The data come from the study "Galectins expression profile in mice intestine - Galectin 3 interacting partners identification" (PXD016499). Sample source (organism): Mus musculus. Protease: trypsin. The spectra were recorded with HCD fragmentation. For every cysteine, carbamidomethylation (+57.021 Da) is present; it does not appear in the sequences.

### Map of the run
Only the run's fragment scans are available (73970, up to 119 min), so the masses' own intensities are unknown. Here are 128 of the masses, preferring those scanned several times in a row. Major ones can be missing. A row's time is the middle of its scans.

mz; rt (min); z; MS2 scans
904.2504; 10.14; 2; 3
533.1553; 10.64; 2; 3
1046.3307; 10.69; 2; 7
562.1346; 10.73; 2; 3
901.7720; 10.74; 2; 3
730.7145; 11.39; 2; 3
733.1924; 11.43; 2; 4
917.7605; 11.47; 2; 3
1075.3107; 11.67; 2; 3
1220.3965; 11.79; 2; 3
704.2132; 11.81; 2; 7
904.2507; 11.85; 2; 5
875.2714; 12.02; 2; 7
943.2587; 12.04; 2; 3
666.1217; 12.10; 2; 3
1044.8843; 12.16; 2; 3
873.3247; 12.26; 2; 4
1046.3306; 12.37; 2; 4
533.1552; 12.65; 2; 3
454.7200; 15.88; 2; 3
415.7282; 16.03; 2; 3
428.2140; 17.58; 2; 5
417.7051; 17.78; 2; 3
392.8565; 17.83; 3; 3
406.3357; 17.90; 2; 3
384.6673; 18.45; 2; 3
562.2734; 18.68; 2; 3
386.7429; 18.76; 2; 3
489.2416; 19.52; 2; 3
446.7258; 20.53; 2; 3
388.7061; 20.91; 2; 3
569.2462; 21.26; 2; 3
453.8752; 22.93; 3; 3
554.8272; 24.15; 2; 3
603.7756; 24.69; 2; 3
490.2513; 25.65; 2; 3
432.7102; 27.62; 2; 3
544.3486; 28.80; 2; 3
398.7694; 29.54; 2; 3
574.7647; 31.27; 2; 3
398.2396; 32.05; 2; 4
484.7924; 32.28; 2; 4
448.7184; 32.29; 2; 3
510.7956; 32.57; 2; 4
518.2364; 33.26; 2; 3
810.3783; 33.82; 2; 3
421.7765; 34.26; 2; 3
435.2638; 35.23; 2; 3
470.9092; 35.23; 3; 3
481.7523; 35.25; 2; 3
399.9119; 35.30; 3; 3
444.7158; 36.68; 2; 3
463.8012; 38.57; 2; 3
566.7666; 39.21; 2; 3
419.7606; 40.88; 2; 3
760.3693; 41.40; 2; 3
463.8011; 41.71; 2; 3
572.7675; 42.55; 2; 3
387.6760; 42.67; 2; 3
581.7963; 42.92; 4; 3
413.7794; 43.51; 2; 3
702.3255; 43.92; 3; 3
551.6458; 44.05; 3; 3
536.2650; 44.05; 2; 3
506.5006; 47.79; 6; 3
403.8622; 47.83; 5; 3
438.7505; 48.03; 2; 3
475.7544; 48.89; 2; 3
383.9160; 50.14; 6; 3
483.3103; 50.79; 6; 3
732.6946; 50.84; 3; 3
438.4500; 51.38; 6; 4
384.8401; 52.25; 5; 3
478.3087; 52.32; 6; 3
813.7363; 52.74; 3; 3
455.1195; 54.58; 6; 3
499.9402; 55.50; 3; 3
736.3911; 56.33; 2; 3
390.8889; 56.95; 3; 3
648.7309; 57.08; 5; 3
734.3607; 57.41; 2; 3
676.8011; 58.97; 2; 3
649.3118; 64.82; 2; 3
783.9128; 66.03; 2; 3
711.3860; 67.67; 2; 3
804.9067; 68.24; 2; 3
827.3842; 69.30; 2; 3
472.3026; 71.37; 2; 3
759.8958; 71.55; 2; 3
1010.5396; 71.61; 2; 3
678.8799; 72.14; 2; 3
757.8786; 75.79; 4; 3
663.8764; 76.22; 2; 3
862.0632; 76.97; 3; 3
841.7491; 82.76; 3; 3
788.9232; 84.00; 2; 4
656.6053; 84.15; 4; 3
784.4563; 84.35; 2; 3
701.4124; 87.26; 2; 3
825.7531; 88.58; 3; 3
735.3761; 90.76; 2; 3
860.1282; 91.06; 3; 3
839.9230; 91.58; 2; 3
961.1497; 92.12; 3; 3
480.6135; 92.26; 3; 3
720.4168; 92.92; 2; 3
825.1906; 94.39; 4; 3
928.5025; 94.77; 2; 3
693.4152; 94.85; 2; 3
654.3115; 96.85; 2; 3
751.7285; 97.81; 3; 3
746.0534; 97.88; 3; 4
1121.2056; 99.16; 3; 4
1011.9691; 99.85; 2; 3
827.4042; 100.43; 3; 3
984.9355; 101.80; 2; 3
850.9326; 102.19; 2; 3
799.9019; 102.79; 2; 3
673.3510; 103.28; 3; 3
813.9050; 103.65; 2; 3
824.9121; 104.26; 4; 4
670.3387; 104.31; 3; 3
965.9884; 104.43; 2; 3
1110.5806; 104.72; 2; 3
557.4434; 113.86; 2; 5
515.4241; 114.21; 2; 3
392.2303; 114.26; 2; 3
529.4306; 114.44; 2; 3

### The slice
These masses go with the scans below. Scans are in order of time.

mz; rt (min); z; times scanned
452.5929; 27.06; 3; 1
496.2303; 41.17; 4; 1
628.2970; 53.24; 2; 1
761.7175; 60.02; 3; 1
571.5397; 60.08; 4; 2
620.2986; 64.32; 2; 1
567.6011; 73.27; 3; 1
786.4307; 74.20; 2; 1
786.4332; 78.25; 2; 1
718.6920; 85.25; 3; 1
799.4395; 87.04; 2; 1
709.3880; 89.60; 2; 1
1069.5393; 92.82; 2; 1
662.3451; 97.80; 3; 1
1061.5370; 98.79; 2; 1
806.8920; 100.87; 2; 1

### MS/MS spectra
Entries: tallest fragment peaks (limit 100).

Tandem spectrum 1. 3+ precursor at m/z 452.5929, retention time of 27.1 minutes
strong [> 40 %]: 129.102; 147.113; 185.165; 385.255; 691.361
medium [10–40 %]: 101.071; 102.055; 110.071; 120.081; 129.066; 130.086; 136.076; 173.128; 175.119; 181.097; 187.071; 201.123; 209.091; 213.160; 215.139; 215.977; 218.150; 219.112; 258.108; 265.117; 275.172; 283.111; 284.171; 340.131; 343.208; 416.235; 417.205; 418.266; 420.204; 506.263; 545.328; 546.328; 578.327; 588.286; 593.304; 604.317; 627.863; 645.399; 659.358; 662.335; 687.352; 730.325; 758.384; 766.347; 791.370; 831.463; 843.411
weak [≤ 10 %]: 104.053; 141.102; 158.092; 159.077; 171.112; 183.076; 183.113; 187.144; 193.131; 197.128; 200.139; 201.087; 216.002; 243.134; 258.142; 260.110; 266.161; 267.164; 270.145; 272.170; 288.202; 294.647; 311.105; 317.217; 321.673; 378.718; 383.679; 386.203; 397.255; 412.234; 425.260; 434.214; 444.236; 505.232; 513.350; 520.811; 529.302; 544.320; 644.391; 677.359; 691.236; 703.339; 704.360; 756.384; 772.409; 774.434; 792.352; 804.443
Matched peaks: y1 +R at 175.119 | y2 +I at 288.202 | y3 +P at 385.255 | y3^2 at 193.131 | y4 +K at 513.350 | y8^2 at 520.811 | y9^2 +D at 578.327 | y10^2 +V at 627.863 | b2 +TV at 201.123 | b6 at 730.325 | b7 +L at 843.411 | y1-NH3 at 158.092 | b2-H2O at 183.113 | a2 at 173.128 | Imm-E at 102.055
Interpretation: TVDREELKPIR
Confidence: 0.99

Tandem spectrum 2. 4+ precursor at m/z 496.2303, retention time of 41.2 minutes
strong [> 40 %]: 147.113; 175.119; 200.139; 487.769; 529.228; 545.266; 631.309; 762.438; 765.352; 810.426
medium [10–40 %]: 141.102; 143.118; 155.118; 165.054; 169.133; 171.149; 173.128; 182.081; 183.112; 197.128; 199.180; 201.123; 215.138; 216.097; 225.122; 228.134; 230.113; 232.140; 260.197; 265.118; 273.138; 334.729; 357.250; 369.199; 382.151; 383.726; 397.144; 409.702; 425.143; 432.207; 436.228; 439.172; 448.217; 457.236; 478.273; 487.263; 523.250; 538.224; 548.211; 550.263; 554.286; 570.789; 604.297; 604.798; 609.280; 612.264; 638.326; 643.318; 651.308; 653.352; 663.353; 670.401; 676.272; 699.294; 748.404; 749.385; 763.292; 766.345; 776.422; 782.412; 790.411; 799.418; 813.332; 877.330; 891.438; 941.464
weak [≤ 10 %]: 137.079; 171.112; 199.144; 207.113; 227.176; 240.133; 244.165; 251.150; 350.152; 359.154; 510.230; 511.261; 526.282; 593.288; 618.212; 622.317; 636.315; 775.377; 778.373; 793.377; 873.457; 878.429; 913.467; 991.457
Matched peaks: y1 +R at 175.119 | y3 +GH at 369.199 | y4 +C at 529.228 | y4^2 at 265.118 | y5 +M[Oxidation] at 676.272 | y6 +S at 763.292 | y6^2 at 382.151 | y7 +N at 877.330 | y7^2 at 439.172 | y10^2 +INI at 609.280 | b2 +NI at 228.134 | b7 at 765.352 | b8 +I at 878.429 | y5-CH4SO at 612.264 | y6-CH4SO at 699.294 | y6-CH4SO^2 at 350.152 | a2 at 200.139 | int. DDGH at 425.143 | int. HIIN at 478.273
Interpretation: NIDDGHIININSM[Oxidation]CGHR
Confidence: 0.99

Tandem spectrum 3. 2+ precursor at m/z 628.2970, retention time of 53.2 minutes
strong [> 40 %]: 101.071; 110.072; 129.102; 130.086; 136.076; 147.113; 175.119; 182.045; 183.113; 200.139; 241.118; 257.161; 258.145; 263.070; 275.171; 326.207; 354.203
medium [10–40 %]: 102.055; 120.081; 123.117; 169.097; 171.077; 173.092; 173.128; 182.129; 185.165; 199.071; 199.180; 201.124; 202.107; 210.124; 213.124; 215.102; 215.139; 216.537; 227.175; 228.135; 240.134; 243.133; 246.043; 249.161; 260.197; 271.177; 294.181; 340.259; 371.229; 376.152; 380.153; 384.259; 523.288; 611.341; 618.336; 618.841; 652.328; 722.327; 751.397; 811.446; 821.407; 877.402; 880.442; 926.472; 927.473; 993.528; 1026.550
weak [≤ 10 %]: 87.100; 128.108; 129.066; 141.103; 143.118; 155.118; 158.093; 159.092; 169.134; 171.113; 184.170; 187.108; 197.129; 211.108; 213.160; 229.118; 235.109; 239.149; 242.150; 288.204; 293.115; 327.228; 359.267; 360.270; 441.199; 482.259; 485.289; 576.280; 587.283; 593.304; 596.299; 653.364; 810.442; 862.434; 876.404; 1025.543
Matched peaks: y1 +K at 147.113 | y2 +F at 294.181 | y4 +TQ at 523.288 | y5 +E at 652.328 | y6 +V at 751.397 | y7 +E at 880.442 | y8 +I at 993.528 | b2 +DM[Oxidation] at 263.070 | b3 +I at 376.152 | y1-H2O at 129.102 | y1-NH3 at 130.086 | y7-H2O at 862.434 | b2-CH4SO at 199.071 | b4-CH4SO at 441.199 | parent-CH4SO^2 at 596.299 | Imm-Q at 101.071 | Imm-E at 102.055 | Imm-F at 120.081
Interpretation: DM[Oxidation]IEVETQFK
Confidence: 0.99

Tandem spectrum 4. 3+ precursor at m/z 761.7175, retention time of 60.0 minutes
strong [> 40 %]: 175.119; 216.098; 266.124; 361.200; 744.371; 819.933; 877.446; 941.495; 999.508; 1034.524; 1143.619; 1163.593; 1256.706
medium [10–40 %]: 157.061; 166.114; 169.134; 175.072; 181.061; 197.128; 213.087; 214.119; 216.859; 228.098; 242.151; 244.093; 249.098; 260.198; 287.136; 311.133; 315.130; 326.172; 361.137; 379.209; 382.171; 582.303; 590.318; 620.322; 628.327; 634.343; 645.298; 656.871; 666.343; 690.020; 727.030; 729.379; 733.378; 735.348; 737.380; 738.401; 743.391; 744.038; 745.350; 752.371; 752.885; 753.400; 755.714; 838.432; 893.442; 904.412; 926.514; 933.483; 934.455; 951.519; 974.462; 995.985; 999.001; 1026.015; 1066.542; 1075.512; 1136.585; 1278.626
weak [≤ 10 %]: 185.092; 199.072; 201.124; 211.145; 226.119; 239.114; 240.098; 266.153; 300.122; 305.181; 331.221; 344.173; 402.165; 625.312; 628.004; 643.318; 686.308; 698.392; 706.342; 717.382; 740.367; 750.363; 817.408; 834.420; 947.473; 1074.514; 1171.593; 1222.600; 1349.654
Matched peaks: y1 +R at 175.119 | y2 +R at 331.221 | y2^2 at 166.114 | y4^2 +AE at 266.153 | y11^2 at 656.871 | y12^2 +Y at 738.401 | y13^2 +Y at 819.933 | y14^2 +D at 877.446 | y15^2 +K at 941.495 | y16^2 +D at 999.001 | y16^3 at 666.343 | y17^2 +A at 1034.524 | y17^3 at 690.020 | b2 +SQ at 216.098 | b3 +A at 287.136 | b4 +D at 402.165 | y5-NH3 at 643.318 | y8-NH3 at 926.514 | y17-NH3^2 at 1026.015 | b2-NH3 at 199.072 | parent-H2O^3 at 755.714 | int. QAD at 315.130 | y16^2 isotope at 999.508
Interpretation: SQADKDYYQLQAVLEAERR
Confidence: 0.99
Probably mixed in: SSADPDLTFSQDLK [z=2] - b2 at 175.072 | y2 at 260.198 | b4 at 361.137 | y5 at 590.318 | y6 at 737.380 | y7 at 838.432 | y8 at 951.519 | y9 at 1066.542 | y10 at 1163.593 | y11 at 1278.626 | y12 at 1349.654

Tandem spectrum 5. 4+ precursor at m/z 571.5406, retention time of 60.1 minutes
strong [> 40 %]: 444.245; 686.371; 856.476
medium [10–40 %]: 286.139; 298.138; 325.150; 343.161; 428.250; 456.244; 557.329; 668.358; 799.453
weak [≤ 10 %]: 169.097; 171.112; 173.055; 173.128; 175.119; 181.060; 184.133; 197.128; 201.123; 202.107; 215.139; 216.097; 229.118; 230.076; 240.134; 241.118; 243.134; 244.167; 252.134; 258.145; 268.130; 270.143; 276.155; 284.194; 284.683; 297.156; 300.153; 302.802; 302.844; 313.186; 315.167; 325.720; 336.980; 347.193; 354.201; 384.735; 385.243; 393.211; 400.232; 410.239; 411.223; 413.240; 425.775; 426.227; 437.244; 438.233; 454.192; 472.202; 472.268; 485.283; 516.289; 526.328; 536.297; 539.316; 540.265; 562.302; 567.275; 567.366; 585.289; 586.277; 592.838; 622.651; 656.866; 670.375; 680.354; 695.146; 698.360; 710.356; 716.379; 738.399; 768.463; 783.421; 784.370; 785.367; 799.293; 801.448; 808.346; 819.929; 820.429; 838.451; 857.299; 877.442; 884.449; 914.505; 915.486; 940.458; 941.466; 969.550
Same neutral mass as scan 4, in a different charge state and at about the same time. The peaks in common include scan 4's b2, y1, y11^2, y12^2, y13^2 and y14^2.
Matched peaks: y1 +R at 175.119 | y8^2 at 472.268 | y9^2 +Q at 536.297 | y10^2 +L at 592.838 | y11^2 +Q at 656.866 | y12^2 +Y at 738.399 | y13^2 +Y at 819.929 | y14^2 +D at 877.442 | b2 +SQ at 216.097 | b7 at 808.346 | parent-NH3^4 at 567.275 | y13^2 isotope at 820.429
Interpretation: SQADKDYYQLQAVLEAERR
Confidence: 0.90

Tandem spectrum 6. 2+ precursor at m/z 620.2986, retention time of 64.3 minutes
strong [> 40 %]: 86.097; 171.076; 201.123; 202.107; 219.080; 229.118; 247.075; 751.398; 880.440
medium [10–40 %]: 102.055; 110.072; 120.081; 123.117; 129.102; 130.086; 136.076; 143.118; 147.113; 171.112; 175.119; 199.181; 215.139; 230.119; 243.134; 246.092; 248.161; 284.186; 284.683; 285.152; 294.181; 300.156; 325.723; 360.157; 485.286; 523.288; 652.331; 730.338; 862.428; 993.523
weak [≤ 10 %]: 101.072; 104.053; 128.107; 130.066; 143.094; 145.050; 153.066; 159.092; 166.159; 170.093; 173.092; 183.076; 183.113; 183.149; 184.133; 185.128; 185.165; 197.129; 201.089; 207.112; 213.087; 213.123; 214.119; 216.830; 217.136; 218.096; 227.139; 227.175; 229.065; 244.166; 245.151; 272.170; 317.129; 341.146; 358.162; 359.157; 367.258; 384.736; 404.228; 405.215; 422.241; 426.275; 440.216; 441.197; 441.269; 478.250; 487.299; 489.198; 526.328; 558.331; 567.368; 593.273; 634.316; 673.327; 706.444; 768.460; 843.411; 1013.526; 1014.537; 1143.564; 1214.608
Compared with scan 3, this peptide measures about 16.00 Da lighter. The peaks in common include that scan's y1, y2, y4, y5, y6, y7 and y8. Shifted by that mass: scan 3's b2 to 247.075, b3 to 360.157.
Matched peaks: y1 +K at 147.113 | y2 +F at 294.181 | y3 +Q at 422.241 | y4 +T at 523.288 | y5 +E at 652.331 | y6 +V at 751.398 | y7 +E at 880.440 | y8 +I at 993.523 | b2 +DM at 247.075 | b3 +I at 360.157 | b4 +E at 489.198 | y1-H2O at 129.102 | y1-NH3 at 130.086 | y3-H2O at 404.228 | y3-NH3 at 405.215 | y5-H2O at 634.316 | y7-H2O at 862.428 | b2-H2O at 229.065 | a2 at 219.080 | int. ETQ-H2O at 341.146 | int. EVE at 358.162 | int. ETQ at 359.157 | Imm-L/I at 86.097 | Imm-Q at 101.072 | Imm-E at 102.055 | Imm-M at 104.053 | Imm-F at 120.081
Interpretation: DMIEVETQFK
Confidence: 0.99
Probably mixed in: VEAVNMAEGIIHDTETK [z=3] - b2 at 229.118 | y2 at 248.161 | b3 at 300.156 | y4 at 478.250 | y5 at 593.273 | y6 at 730.338 | y9 at 1013.526

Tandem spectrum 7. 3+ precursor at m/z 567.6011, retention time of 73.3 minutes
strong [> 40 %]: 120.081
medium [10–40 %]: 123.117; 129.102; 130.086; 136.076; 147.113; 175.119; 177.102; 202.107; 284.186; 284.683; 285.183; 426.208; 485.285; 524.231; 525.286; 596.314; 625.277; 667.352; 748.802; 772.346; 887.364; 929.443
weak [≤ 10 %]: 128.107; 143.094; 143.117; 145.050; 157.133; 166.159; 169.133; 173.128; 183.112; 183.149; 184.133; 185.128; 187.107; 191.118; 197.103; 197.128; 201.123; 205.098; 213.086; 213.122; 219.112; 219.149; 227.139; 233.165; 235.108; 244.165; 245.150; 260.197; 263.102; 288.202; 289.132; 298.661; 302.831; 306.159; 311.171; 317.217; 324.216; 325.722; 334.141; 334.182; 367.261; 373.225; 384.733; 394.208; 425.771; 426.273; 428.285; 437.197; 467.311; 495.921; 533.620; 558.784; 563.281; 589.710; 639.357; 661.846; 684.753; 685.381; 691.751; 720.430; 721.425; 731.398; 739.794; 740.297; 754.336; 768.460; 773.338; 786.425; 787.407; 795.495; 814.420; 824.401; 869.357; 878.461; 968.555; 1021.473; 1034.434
Matched peaks: y1 +R at 175.119 | y2 +M at 306.159 | y3 +M at 437.197 | y4 +S at 524.231 | y5 +T at 625.277 | y6 +F at 772.346 | y7 +D at 887.364 | y8 +F at 1034.434 | b4 at 426.208 | b6 +VA at 596.314 | b6^2 at 298.661 | b7 +A at 667.352 | b7^2 at 334.182 | b8 +F at 814.420 | b9 +D at 929.443 | y2-NH3 at 289.132 | y6-H2O at 754.336 | y7-H2O at 869.357 | b2-NH3 at 197.103 | b4-NH3^2 at 205.098 | a7 at 639.357 | a8 at 786.425 | int. AFD at 334.141 | Imm-F at 120.081
Interpretation: GRPDVAAFDFTSMMR
Confidence: 0.99

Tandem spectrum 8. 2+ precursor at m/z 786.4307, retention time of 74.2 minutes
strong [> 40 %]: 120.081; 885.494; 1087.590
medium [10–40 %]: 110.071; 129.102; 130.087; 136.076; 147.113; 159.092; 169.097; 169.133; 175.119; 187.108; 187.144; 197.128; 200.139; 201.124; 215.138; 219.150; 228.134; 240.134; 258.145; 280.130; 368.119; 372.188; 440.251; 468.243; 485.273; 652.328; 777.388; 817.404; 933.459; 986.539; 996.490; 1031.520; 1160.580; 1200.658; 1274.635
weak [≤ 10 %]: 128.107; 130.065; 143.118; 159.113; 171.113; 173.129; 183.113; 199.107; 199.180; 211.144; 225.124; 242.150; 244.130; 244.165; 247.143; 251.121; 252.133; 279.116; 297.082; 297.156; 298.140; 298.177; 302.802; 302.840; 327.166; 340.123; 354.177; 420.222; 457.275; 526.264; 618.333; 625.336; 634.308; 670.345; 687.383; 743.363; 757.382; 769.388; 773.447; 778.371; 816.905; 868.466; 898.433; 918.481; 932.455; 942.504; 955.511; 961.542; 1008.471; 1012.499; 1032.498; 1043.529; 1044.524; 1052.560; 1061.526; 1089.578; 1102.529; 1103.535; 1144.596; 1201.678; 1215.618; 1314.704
Matched peaks: y1 +R at 175.119 | y4 +QIW[Oxidation] at 618.333 | y7 +PGI at 885.494 | y8 +T at 986.539 | y9 +T at 1087.590 | y11 +NI at 1314.704 | b3 +GSL at 258.145 | b4 +N at 372.188 | b5 +I at 485.273 | y7-NH3 at 868.466 | b3-H2O at 240.134 | b4-H2O at 354.177 | b5-NH3 at 468.243 | b7-NH3 at 670.345 | a5 at 457.275 | Imm-W at 159.092
Interpretation: GSLNITTPGIQIW[Oxidation]R
Confidence: 0.60
Alternatives: GSLNITTP[Oxidation]GIQIWR, probability 0.15

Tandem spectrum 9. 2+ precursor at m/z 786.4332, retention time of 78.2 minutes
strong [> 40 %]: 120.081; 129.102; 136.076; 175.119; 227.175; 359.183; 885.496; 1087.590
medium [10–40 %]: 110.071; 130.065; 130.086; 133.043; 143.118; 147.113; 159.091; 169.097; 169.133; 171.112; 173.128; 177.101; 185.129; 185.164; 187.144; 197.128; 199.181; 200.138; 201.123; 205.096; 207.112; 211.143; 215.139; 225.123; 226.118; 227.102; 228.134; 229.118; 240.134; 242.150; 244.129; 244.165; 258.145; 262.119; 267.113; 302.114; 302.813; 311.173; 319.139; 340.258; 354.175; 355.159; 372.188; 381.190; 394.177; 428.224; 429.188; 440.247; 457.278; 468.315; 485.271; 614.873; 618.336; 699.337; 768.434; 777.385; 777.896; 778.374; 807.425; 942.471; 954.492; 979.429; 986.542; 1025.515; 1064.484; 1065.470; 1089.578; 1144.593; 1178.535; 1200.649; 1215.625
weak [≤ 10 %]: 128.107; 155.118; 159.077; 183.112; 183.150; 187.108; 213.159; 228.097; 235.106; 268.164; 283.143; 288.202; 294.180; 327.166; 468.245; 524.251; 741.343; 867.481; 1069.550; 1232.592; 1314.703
Matched peaks: y1 +R at 175.119 | y4 +QIW[Oxidation] at 618.336 | y7 +PGI at 885.496 | y8 +T at 986.542 | y9 +T at 1087.590 | b3 +GSL at 258.145 | b4 +N at 372.188 | b5 +I at 485.271 | y2-H2O at 359.183 | b3-H2O at 240.134 | b4-H2O at 354.175 | b4-NH3 at 355.159 | b5-NH3 at 468.245 | a5 at 457.278 | int. PGI at 268.164 | Imm-W at 159.091
Interpretation: GSLNITTPGIQIW[Oxidation]R
Confidence: 0.65
Alternatives: GSLNITTP[Oxidation]GIQIWR, probability 0.05

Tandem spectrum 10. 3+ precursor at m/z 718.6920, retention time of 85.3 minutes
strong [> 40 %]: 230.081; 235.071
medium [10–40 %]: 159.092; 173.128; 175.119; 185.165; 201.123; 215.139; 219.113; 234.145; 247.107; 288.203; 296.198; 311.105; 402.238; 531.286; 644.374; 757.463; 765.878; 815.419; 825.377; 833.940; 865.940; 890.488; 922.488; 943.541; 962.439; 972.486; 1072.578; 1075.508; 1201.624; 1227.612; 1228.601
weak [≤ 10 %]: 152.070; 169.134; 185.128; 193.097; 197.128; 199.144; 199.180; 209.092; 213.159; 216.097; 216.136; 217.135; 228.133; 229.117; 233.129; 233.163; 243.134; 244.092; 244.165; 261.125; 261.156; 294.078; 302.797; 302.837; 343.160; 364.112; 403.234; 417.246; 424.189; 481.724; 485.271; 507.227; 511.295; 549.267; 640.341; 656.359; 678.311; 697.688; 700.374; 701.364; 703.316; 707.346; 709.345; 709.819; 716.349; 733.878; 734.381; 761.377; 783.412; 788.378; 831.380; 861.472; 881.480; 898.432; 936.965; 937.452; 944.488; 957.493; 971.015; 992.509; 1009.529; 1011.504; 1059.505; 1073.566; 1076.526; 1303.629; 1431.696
Matched peaks: y2 +SK at 234.145 | y4 +PA at 402.238 | y5 +M[Oxidation] at 549.267 | y6 +E at 678.311 | y7 +F at 825.377 | y8 +H at 962.439 | y8^2 at 481.724 | y9 +L at 1075.508 | y11 +DI at 1303.629 | y12 +Q at 1431.696 | y12^2 at 716.349 | y13^2 +V at 765.878 | y14^2 +V at 815.419 | y15^2 +T at 865.940 | y16^2 +L at 922.488 | b2 +YM[Oxidation] at 311.105 | b3 +L at 424.189 | y2-H2O at 216.136 | y5-CH4SO at 485.271 | y7-CH4SO at 761.377 | y12-H2O^2 at 707.346 | y15-CH4SO^2 at 833.940 | y16-CH4SO^2 at 890.488 | b2-CH4SO at 247.107 | b4-H2O at 507.227 | int. VQD at 343.160
Interpretation: YM[Oxidation]LTVVQDILHFEM[Oxidation]PASK
Confidence: 0.99

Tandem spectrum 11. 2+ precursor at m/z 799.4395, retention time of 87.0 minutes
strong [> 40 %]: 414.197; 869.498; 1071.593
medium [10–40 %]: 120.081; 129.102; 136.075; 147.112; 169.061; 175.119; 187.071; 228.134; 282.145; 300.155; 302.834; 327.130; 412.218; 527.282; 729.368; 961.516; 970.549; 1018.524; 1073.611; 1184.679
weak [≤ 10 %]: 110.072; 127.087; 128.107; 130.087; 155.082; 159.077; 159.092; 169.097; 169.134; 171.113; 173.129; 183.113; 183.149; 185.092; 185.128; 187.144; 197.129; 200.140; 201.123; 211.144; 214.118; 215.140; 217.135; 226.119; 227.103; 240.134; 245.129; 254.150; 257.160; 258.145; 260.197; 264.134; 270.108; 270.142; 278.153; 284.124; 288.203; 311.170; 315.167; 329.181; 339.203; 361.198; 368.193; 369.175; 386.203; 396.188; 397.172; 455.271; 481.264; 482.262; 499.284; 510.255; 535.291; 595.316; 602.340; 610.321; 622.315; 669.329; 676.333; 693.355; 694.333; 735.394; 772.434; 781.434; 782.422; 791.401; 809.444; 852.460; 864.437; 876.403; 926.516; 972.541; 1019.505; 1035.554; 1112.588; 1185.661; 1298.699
Matched peaks: y1 +R at 175.119 | y2 +W at 361.198 | y4 +QI at 602.340 | y7 +PGI at 869.498 | y8 +T at 970.549 | y9 +T at 1071.593 | y10 +I at 1184.679 | b2 +[Acetyl]-GS at 187.071 | b3 +L at 300.155 | b4 +N at 414.197 | b5 +I at 527.282 | b2-H2O at 169.061 | b3-H2O at 282.145 | b4-H2O at 396.188 | b4-NH3 at 397.172 | b5-NH3 at 510.255 | b6-H2O at 610.321 | a2 at 159.077 | a4 at 386.203 | a5 at 499.284 | int. PG-CO at 127.087 | int. PG at 155.082 | int. GI at 171.113 | int. SL-CO at 173.129 | int. SL-H2O at 183.113 | int. IT-CO at 187.144 | int. IT-H2O at 197.129 | int. LN-CO at 200.140 | int. SL at 201.123 | int. IT at 215.140 | int. LN at 228.134 | int. NIT-H2O at 311.170 | int. SLN at 315.167 | int. NIT at 329.181 | Imm-W at 159.092
Interpretation: [Acetyl]-GSLNITTPGIQIWR
Confidence: 0.75

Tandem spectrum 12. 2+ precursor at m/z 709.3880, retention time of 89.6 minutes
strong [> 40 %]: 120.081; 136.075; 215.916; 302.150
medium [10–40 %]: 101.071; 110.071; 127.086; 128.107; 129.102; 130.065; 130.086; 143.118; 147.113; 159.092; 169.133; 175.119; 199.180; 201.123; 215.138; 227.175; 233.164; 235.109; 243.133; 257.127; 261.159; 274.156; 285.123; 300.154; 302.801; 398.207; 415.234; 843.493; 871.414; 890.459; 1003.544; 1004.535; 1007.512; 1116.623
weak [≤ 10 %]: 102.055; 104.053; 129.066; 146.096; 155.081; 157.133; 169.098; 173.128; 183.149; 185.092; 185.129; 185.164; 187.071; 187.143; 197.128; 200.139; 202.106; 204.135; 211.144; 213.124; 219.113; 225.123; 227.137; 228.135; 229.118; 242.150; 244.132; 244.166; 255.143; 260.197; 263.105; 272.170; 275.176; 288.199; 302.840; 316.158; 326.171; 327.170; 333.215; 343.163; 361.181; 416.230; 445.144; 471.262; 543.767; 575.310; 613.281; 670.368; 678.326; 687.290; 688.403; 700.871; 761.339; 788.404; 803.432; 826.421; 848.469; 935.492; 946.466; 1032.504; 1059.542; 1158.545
Matched peaks: y1 +K at 147.113 | y3 +SV at 333.215 | y5 +NQ at 575.310 | y6 +I at 688.403 | y7 +D at 803.432 | y8 +S at 890.459 | y9 +L at 1003.544 | y10 +L at 1116.623 | b1 +[Delta:H(2)C(2)]-Q at 155.081 | b2 +F at 302.150 | b3 +L at 415.234 | y1-H2O at 129.102 | y1-NH3 at 130.086 | b2-NH3 at 285.123 | b3-NH3 at 398.207 | a1 at 127.086 | a2 at 274.156 | parent-NH3^2 at 700.871 | int. DIN at 343.163 | Imm-Q at 101.071 | Imm-F at 120.081
Interpretation: [Delta:H(2)C(2)]-QFLLSDINQSVK
Confidence: 0.85

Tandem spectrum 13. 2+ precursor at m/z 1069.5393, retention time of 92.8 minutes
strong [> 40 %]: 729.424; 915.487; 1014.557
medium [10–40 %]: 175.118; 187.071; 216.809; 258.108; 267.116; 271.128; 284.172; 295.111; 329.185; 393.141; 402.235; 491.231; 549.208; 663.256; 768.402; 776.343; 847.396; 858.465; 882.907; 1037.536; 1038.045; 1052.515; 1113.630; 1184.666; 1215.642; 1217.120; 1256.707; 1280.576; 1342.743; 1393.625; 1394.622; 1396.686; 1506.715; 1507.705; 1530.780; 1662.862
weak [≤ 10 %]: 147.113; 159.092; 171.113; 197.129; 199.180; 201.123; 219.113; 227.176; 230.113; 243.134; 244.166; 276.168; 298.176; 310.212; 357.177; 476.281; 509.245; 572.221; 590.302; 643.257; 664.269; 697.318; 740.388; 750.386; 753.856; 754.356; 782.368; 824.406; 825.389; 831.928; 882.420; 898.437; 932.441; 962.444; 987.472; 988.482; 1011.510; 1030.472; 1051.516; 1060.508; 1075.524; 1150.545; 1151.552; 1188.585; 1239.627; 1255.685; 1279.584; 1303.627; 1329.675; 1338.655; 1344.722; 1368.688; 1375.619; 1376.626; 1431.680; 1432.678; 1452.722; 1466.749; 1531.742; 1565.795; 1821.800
Relative to scan 10, the neutral mass is about 15.99 Da lighter. The peaks in common include that scan's y4, y7, y8, y9, y11 and y12. Moved by the same mass: scan 10's b2 to 295.111.
Matched peaks: y1 +K at 147.113 | y4 +PAS at 402.235 | y7 +FEM[Oxidation] at 825.389 | y8 +H at 962.444 | y9 +L at 1075.524 | y10 +I at 1188.585 | y11 +D at 1303.627 | y12 +Q at 1431.680 | y13 +V at 1530.780 | b2 +YM at 295.111 | b4 +LT at 509.245 | y8-CH4SO at 898.437 | b4-H2O at 491.231 | b5-H2O at 590.302 | b8-H2O at 932.441 | b17-H2O^2 at 987.472 | a2 at 267.116 | parent-CH4SO^2 at 1037.536 | parent-CH4SO^2 isotope at 1038.045 | y12 isotope at 1432.678
Interpretation: YMLTVVQDILHFEM[Oxidation]PASK
Confidence: 0.90

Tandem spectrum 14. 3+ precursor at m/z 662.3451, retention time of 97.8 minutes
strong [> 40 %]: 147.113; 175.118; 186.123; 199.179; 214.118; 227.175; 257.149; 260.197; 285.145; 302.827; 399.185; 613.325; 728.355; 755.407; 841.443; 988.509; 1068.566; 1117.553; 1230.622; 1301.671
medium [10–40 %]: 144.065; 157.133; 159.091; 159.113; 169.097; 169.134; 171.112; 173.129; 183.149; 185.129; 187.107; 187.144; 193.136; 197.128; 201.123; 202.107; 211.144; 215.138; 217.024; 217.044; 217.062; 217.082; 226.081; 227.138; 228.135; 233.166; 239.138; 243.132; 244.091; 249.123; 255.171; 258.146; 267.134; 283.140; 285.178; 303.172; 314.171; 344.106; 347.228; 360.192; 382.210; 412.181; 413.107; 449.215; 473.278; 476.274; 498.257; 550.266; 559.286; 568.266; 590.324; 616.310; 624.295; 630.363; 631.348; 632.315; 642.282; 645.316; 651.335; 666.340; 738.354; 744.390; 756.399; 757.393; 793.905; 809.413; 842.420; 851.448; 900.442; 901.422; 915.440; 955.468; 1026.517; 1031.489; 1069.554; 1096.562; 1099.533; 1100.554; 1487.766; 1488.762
Matched peaks: y1 +K at 147.113 | y2 +I at 260.197 | y3 +S at 347.228 | y4 +E at 476.274 | y5 +H at 613.325 | y6 +D at 728.355 | y7 +L at 841.443 | y8 +F at 988.509 | y9 +E at 1117.553 | y9^2 at 559.286 | y10 +L at 1230.622 | y11 +A at 1301.671 | y11^2 at 651.335 | y13 +SV at 1487.766 | y13^2 at 744.390 | b2 +[Acetyl]-LE at 285.145 | b3 +N at 399.185 | b4 +V at 498.257 | b7 +SVA at 755.407 | y9-H2O at 1099.533 | y9-H2O^2 at 550.266 | y15-NH3^2 at 842.420 | b2-H2O at 267.134 | b5-NH3 at 568.266 | b6-H2O at 666.340 | b7-NH3 at 738.354 | b8-NH3 at 851.448 | a2 at 257.149 | int. AL-CO at 157.133 | int. VS-CO at 159.113 | int. VS-H2O at 169.097 | int. VA at 171.112 | int. SI-CO at 173.129 | int. AL at 185.129 | int. NV-CO at 186.123 | int. VS at 187.107 | int. SI at 201.123 | int. NV at 214.118 | int. LE-CO at 215.138 | int. ES at 217.082 | int. EN-H2O at 226.081 | int. LE at 243.132 | int. EN at 244.091 | int. SVA at 258.146 | int. ALE at 314.171 | y13 isotope at 1488.762
Interpretation: [Acetyl]-LENVSVALEFLDHESIK
Confidence: 0.80

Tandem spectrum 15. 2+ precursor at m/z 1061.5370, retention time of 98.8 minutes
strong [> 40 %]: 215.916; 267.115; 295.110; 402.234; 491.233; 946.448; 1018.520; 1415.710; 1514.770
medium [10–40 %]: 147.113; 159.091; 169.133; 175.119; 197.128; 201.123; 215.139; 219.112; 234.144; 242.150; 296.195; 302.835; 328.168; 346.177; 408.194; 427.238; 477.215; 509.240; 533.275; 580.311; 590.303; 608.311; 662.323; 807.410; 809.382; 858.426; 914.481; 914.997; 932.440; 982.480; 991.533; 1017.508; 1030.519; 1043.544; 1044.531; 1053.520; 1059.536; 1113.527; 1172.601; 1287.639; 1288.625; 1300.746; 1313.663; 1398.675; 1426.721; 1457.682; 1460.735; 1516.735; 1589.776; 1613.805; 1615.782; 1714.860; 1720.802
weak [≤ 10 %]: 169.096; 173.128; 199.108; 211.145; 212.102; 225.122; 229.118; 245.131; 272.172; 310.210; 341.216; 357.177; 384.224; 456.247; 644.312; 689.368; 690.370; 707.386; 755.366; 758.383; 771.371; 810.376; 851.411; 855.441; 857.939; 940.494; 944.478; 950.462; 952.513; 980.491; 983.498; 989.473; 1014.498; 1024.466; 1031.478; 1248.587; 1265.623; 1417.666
Compared with scan 13, this peptide measures about 16.00 Da lighter. Shared peaks include that scan's b2, b4, y1 and y4. Moved by the same mass: scan 13's y7 to 809.382, y8 to 946.448, y9 to 1059.536, y10 to 1172.601, y11 to 1287.639.
Matched peaks: y1 +K at 147.113 | y2 +S at 234.144 | y4 +PA at 402.234 | y5 +M at 533.275 | y6 +E at 662.323 | y7 +F at 809.382 | y8 +H at 946.448 | y9 +L at 1059.536 | y10 +I at 1172.601 | y11 +D at 1287.639 | y11^2 at 644.312 | y12 +Q at 1415.710 | y13 +V at 1514.770 | y14 +V at 1613.805 | y14^2 at 807.410 | y15 +T at 1714.860 | y15^2 at 857.939 | y16^2 +L at 914.481 | b2 +YM at 295.110 | b3 +L at 408.194 | b4 +T at 509.240 | b5 +V at 608.311 | b6 +V at 707.386 | b8 +QD at 950.462 | b12 at 1460.735 | b13 +E at 1589.776 | y4-H2O at 384.224 | y12-NH3 at 1398.675 | b4-H2O at 491.233 | b5-H2O at 590.303 | b6-H2O at 689.368 | b8-H2O at 932.440 | a2 at 267.115 | a5 at 580.311 | int. PA at 169.096 | int. TV-CO at 173.128 | int. LT-H2O at 197.128 | int. TV at 201.123 | int. LT at 215.139 | int. DI at 229.118 | int. ML at 245.131 | int. MLT-H2O at 328.168 | int. MLT at 346.177 | int. QDI at 357.177 | int. VQDI at 456.247
Interpretation: YMLTVVQDILHFEMPASK
Confidence: 0.99

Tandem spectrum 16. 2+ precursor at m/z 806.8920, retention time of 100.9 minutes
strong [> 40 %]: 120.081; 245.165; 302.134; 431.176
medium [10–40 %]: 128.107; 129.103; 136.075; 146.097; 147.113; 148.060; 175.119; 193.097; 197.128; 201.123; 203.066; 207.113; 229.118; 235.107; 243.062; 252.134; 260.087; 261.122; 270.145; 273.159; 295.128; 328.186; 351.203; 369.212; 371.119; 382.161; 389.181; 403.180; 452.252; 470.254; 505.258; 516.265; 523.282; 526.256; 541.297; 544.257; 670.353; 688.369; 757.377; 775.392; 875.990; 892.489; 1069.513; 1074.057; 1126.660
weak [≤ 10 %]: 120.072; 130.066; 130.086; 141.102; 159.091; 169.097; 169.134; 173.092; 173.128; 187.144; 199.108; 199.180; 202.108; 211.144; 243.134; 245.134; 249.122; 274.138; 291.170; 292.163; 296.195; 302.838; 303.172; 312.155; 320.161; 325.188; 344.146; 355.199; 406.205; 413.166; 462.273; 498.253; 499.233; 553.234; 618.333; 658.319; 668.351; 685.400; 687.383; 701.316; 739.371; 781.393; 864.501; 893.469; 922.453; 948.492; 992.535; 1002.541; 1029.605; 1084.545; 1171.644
Matched peaks: y1 +E at 148.060 | y2 +F at 295.128 | y3 +S at 382.161 | y6 +TAF at 701.316 | y10 at 1069.513 | b2 +SD at 203.066 | b3 +V at 302.134 | b4 +E at 431.176 | b5 +I at 544.257 | b11 at 1084.545 | b4-H2O at 413.166 | b5-H2O at 526.256 | a3 at 274.138 | a4 at 403.180 | a5 at 516.265 | int. PAT-H2O at 252.134 | int. PAT at 270.145 | int. TAF at 320.161 | int. DVE at 344.146 | int. PATV at 369.212 | int. PATVTA at 541.297 | Imm-F at 120.081
Interpretation: SDVEIPATVTAFSFE
Confidence: 0.99

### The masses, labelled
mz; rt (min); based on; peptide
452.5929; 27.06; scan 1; TVDREELKPIR
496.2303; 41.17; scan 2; NIDDGHIININSM[Oxidation]CGHR
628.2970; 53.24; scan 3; DM[Oxidation]IEVETQFK
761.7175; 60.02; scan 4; SQADKDYYQLQAVLEAERR
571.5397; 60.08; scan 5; SQADKDYYQLQAVLEAERR
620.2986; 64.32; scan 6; DMIEVETQFK
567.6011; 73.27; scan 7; GRPDVAAFDFTSMMR
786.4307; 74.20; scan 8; GSLNITTPGIQIW[Oxidation]R (uncertain)
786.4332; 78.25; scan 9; GSLNITTPGIQIW[Oxidation]R (uncertain)
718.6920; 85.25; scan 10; YM[Oxidation]LTVVQDILHFEM[Oxidation]PASK
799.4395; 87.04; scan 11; [Acetyl]-GSLNITTPGIQIWR (uncertain)
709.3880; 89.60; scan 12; [Delta:H(2)C(2)]-QFLLSDINQSVK
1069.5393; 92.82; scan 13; YMLTVVQDILHFEM[Oxidation]PASK
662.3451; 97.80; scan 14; [Acetyl]-LENVSVALEFLDHESIK (uncertain)
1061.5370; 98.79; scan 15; YMLTVVQDILHFEMPASK
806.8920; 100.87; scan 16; SDVEIPATVTAFSFE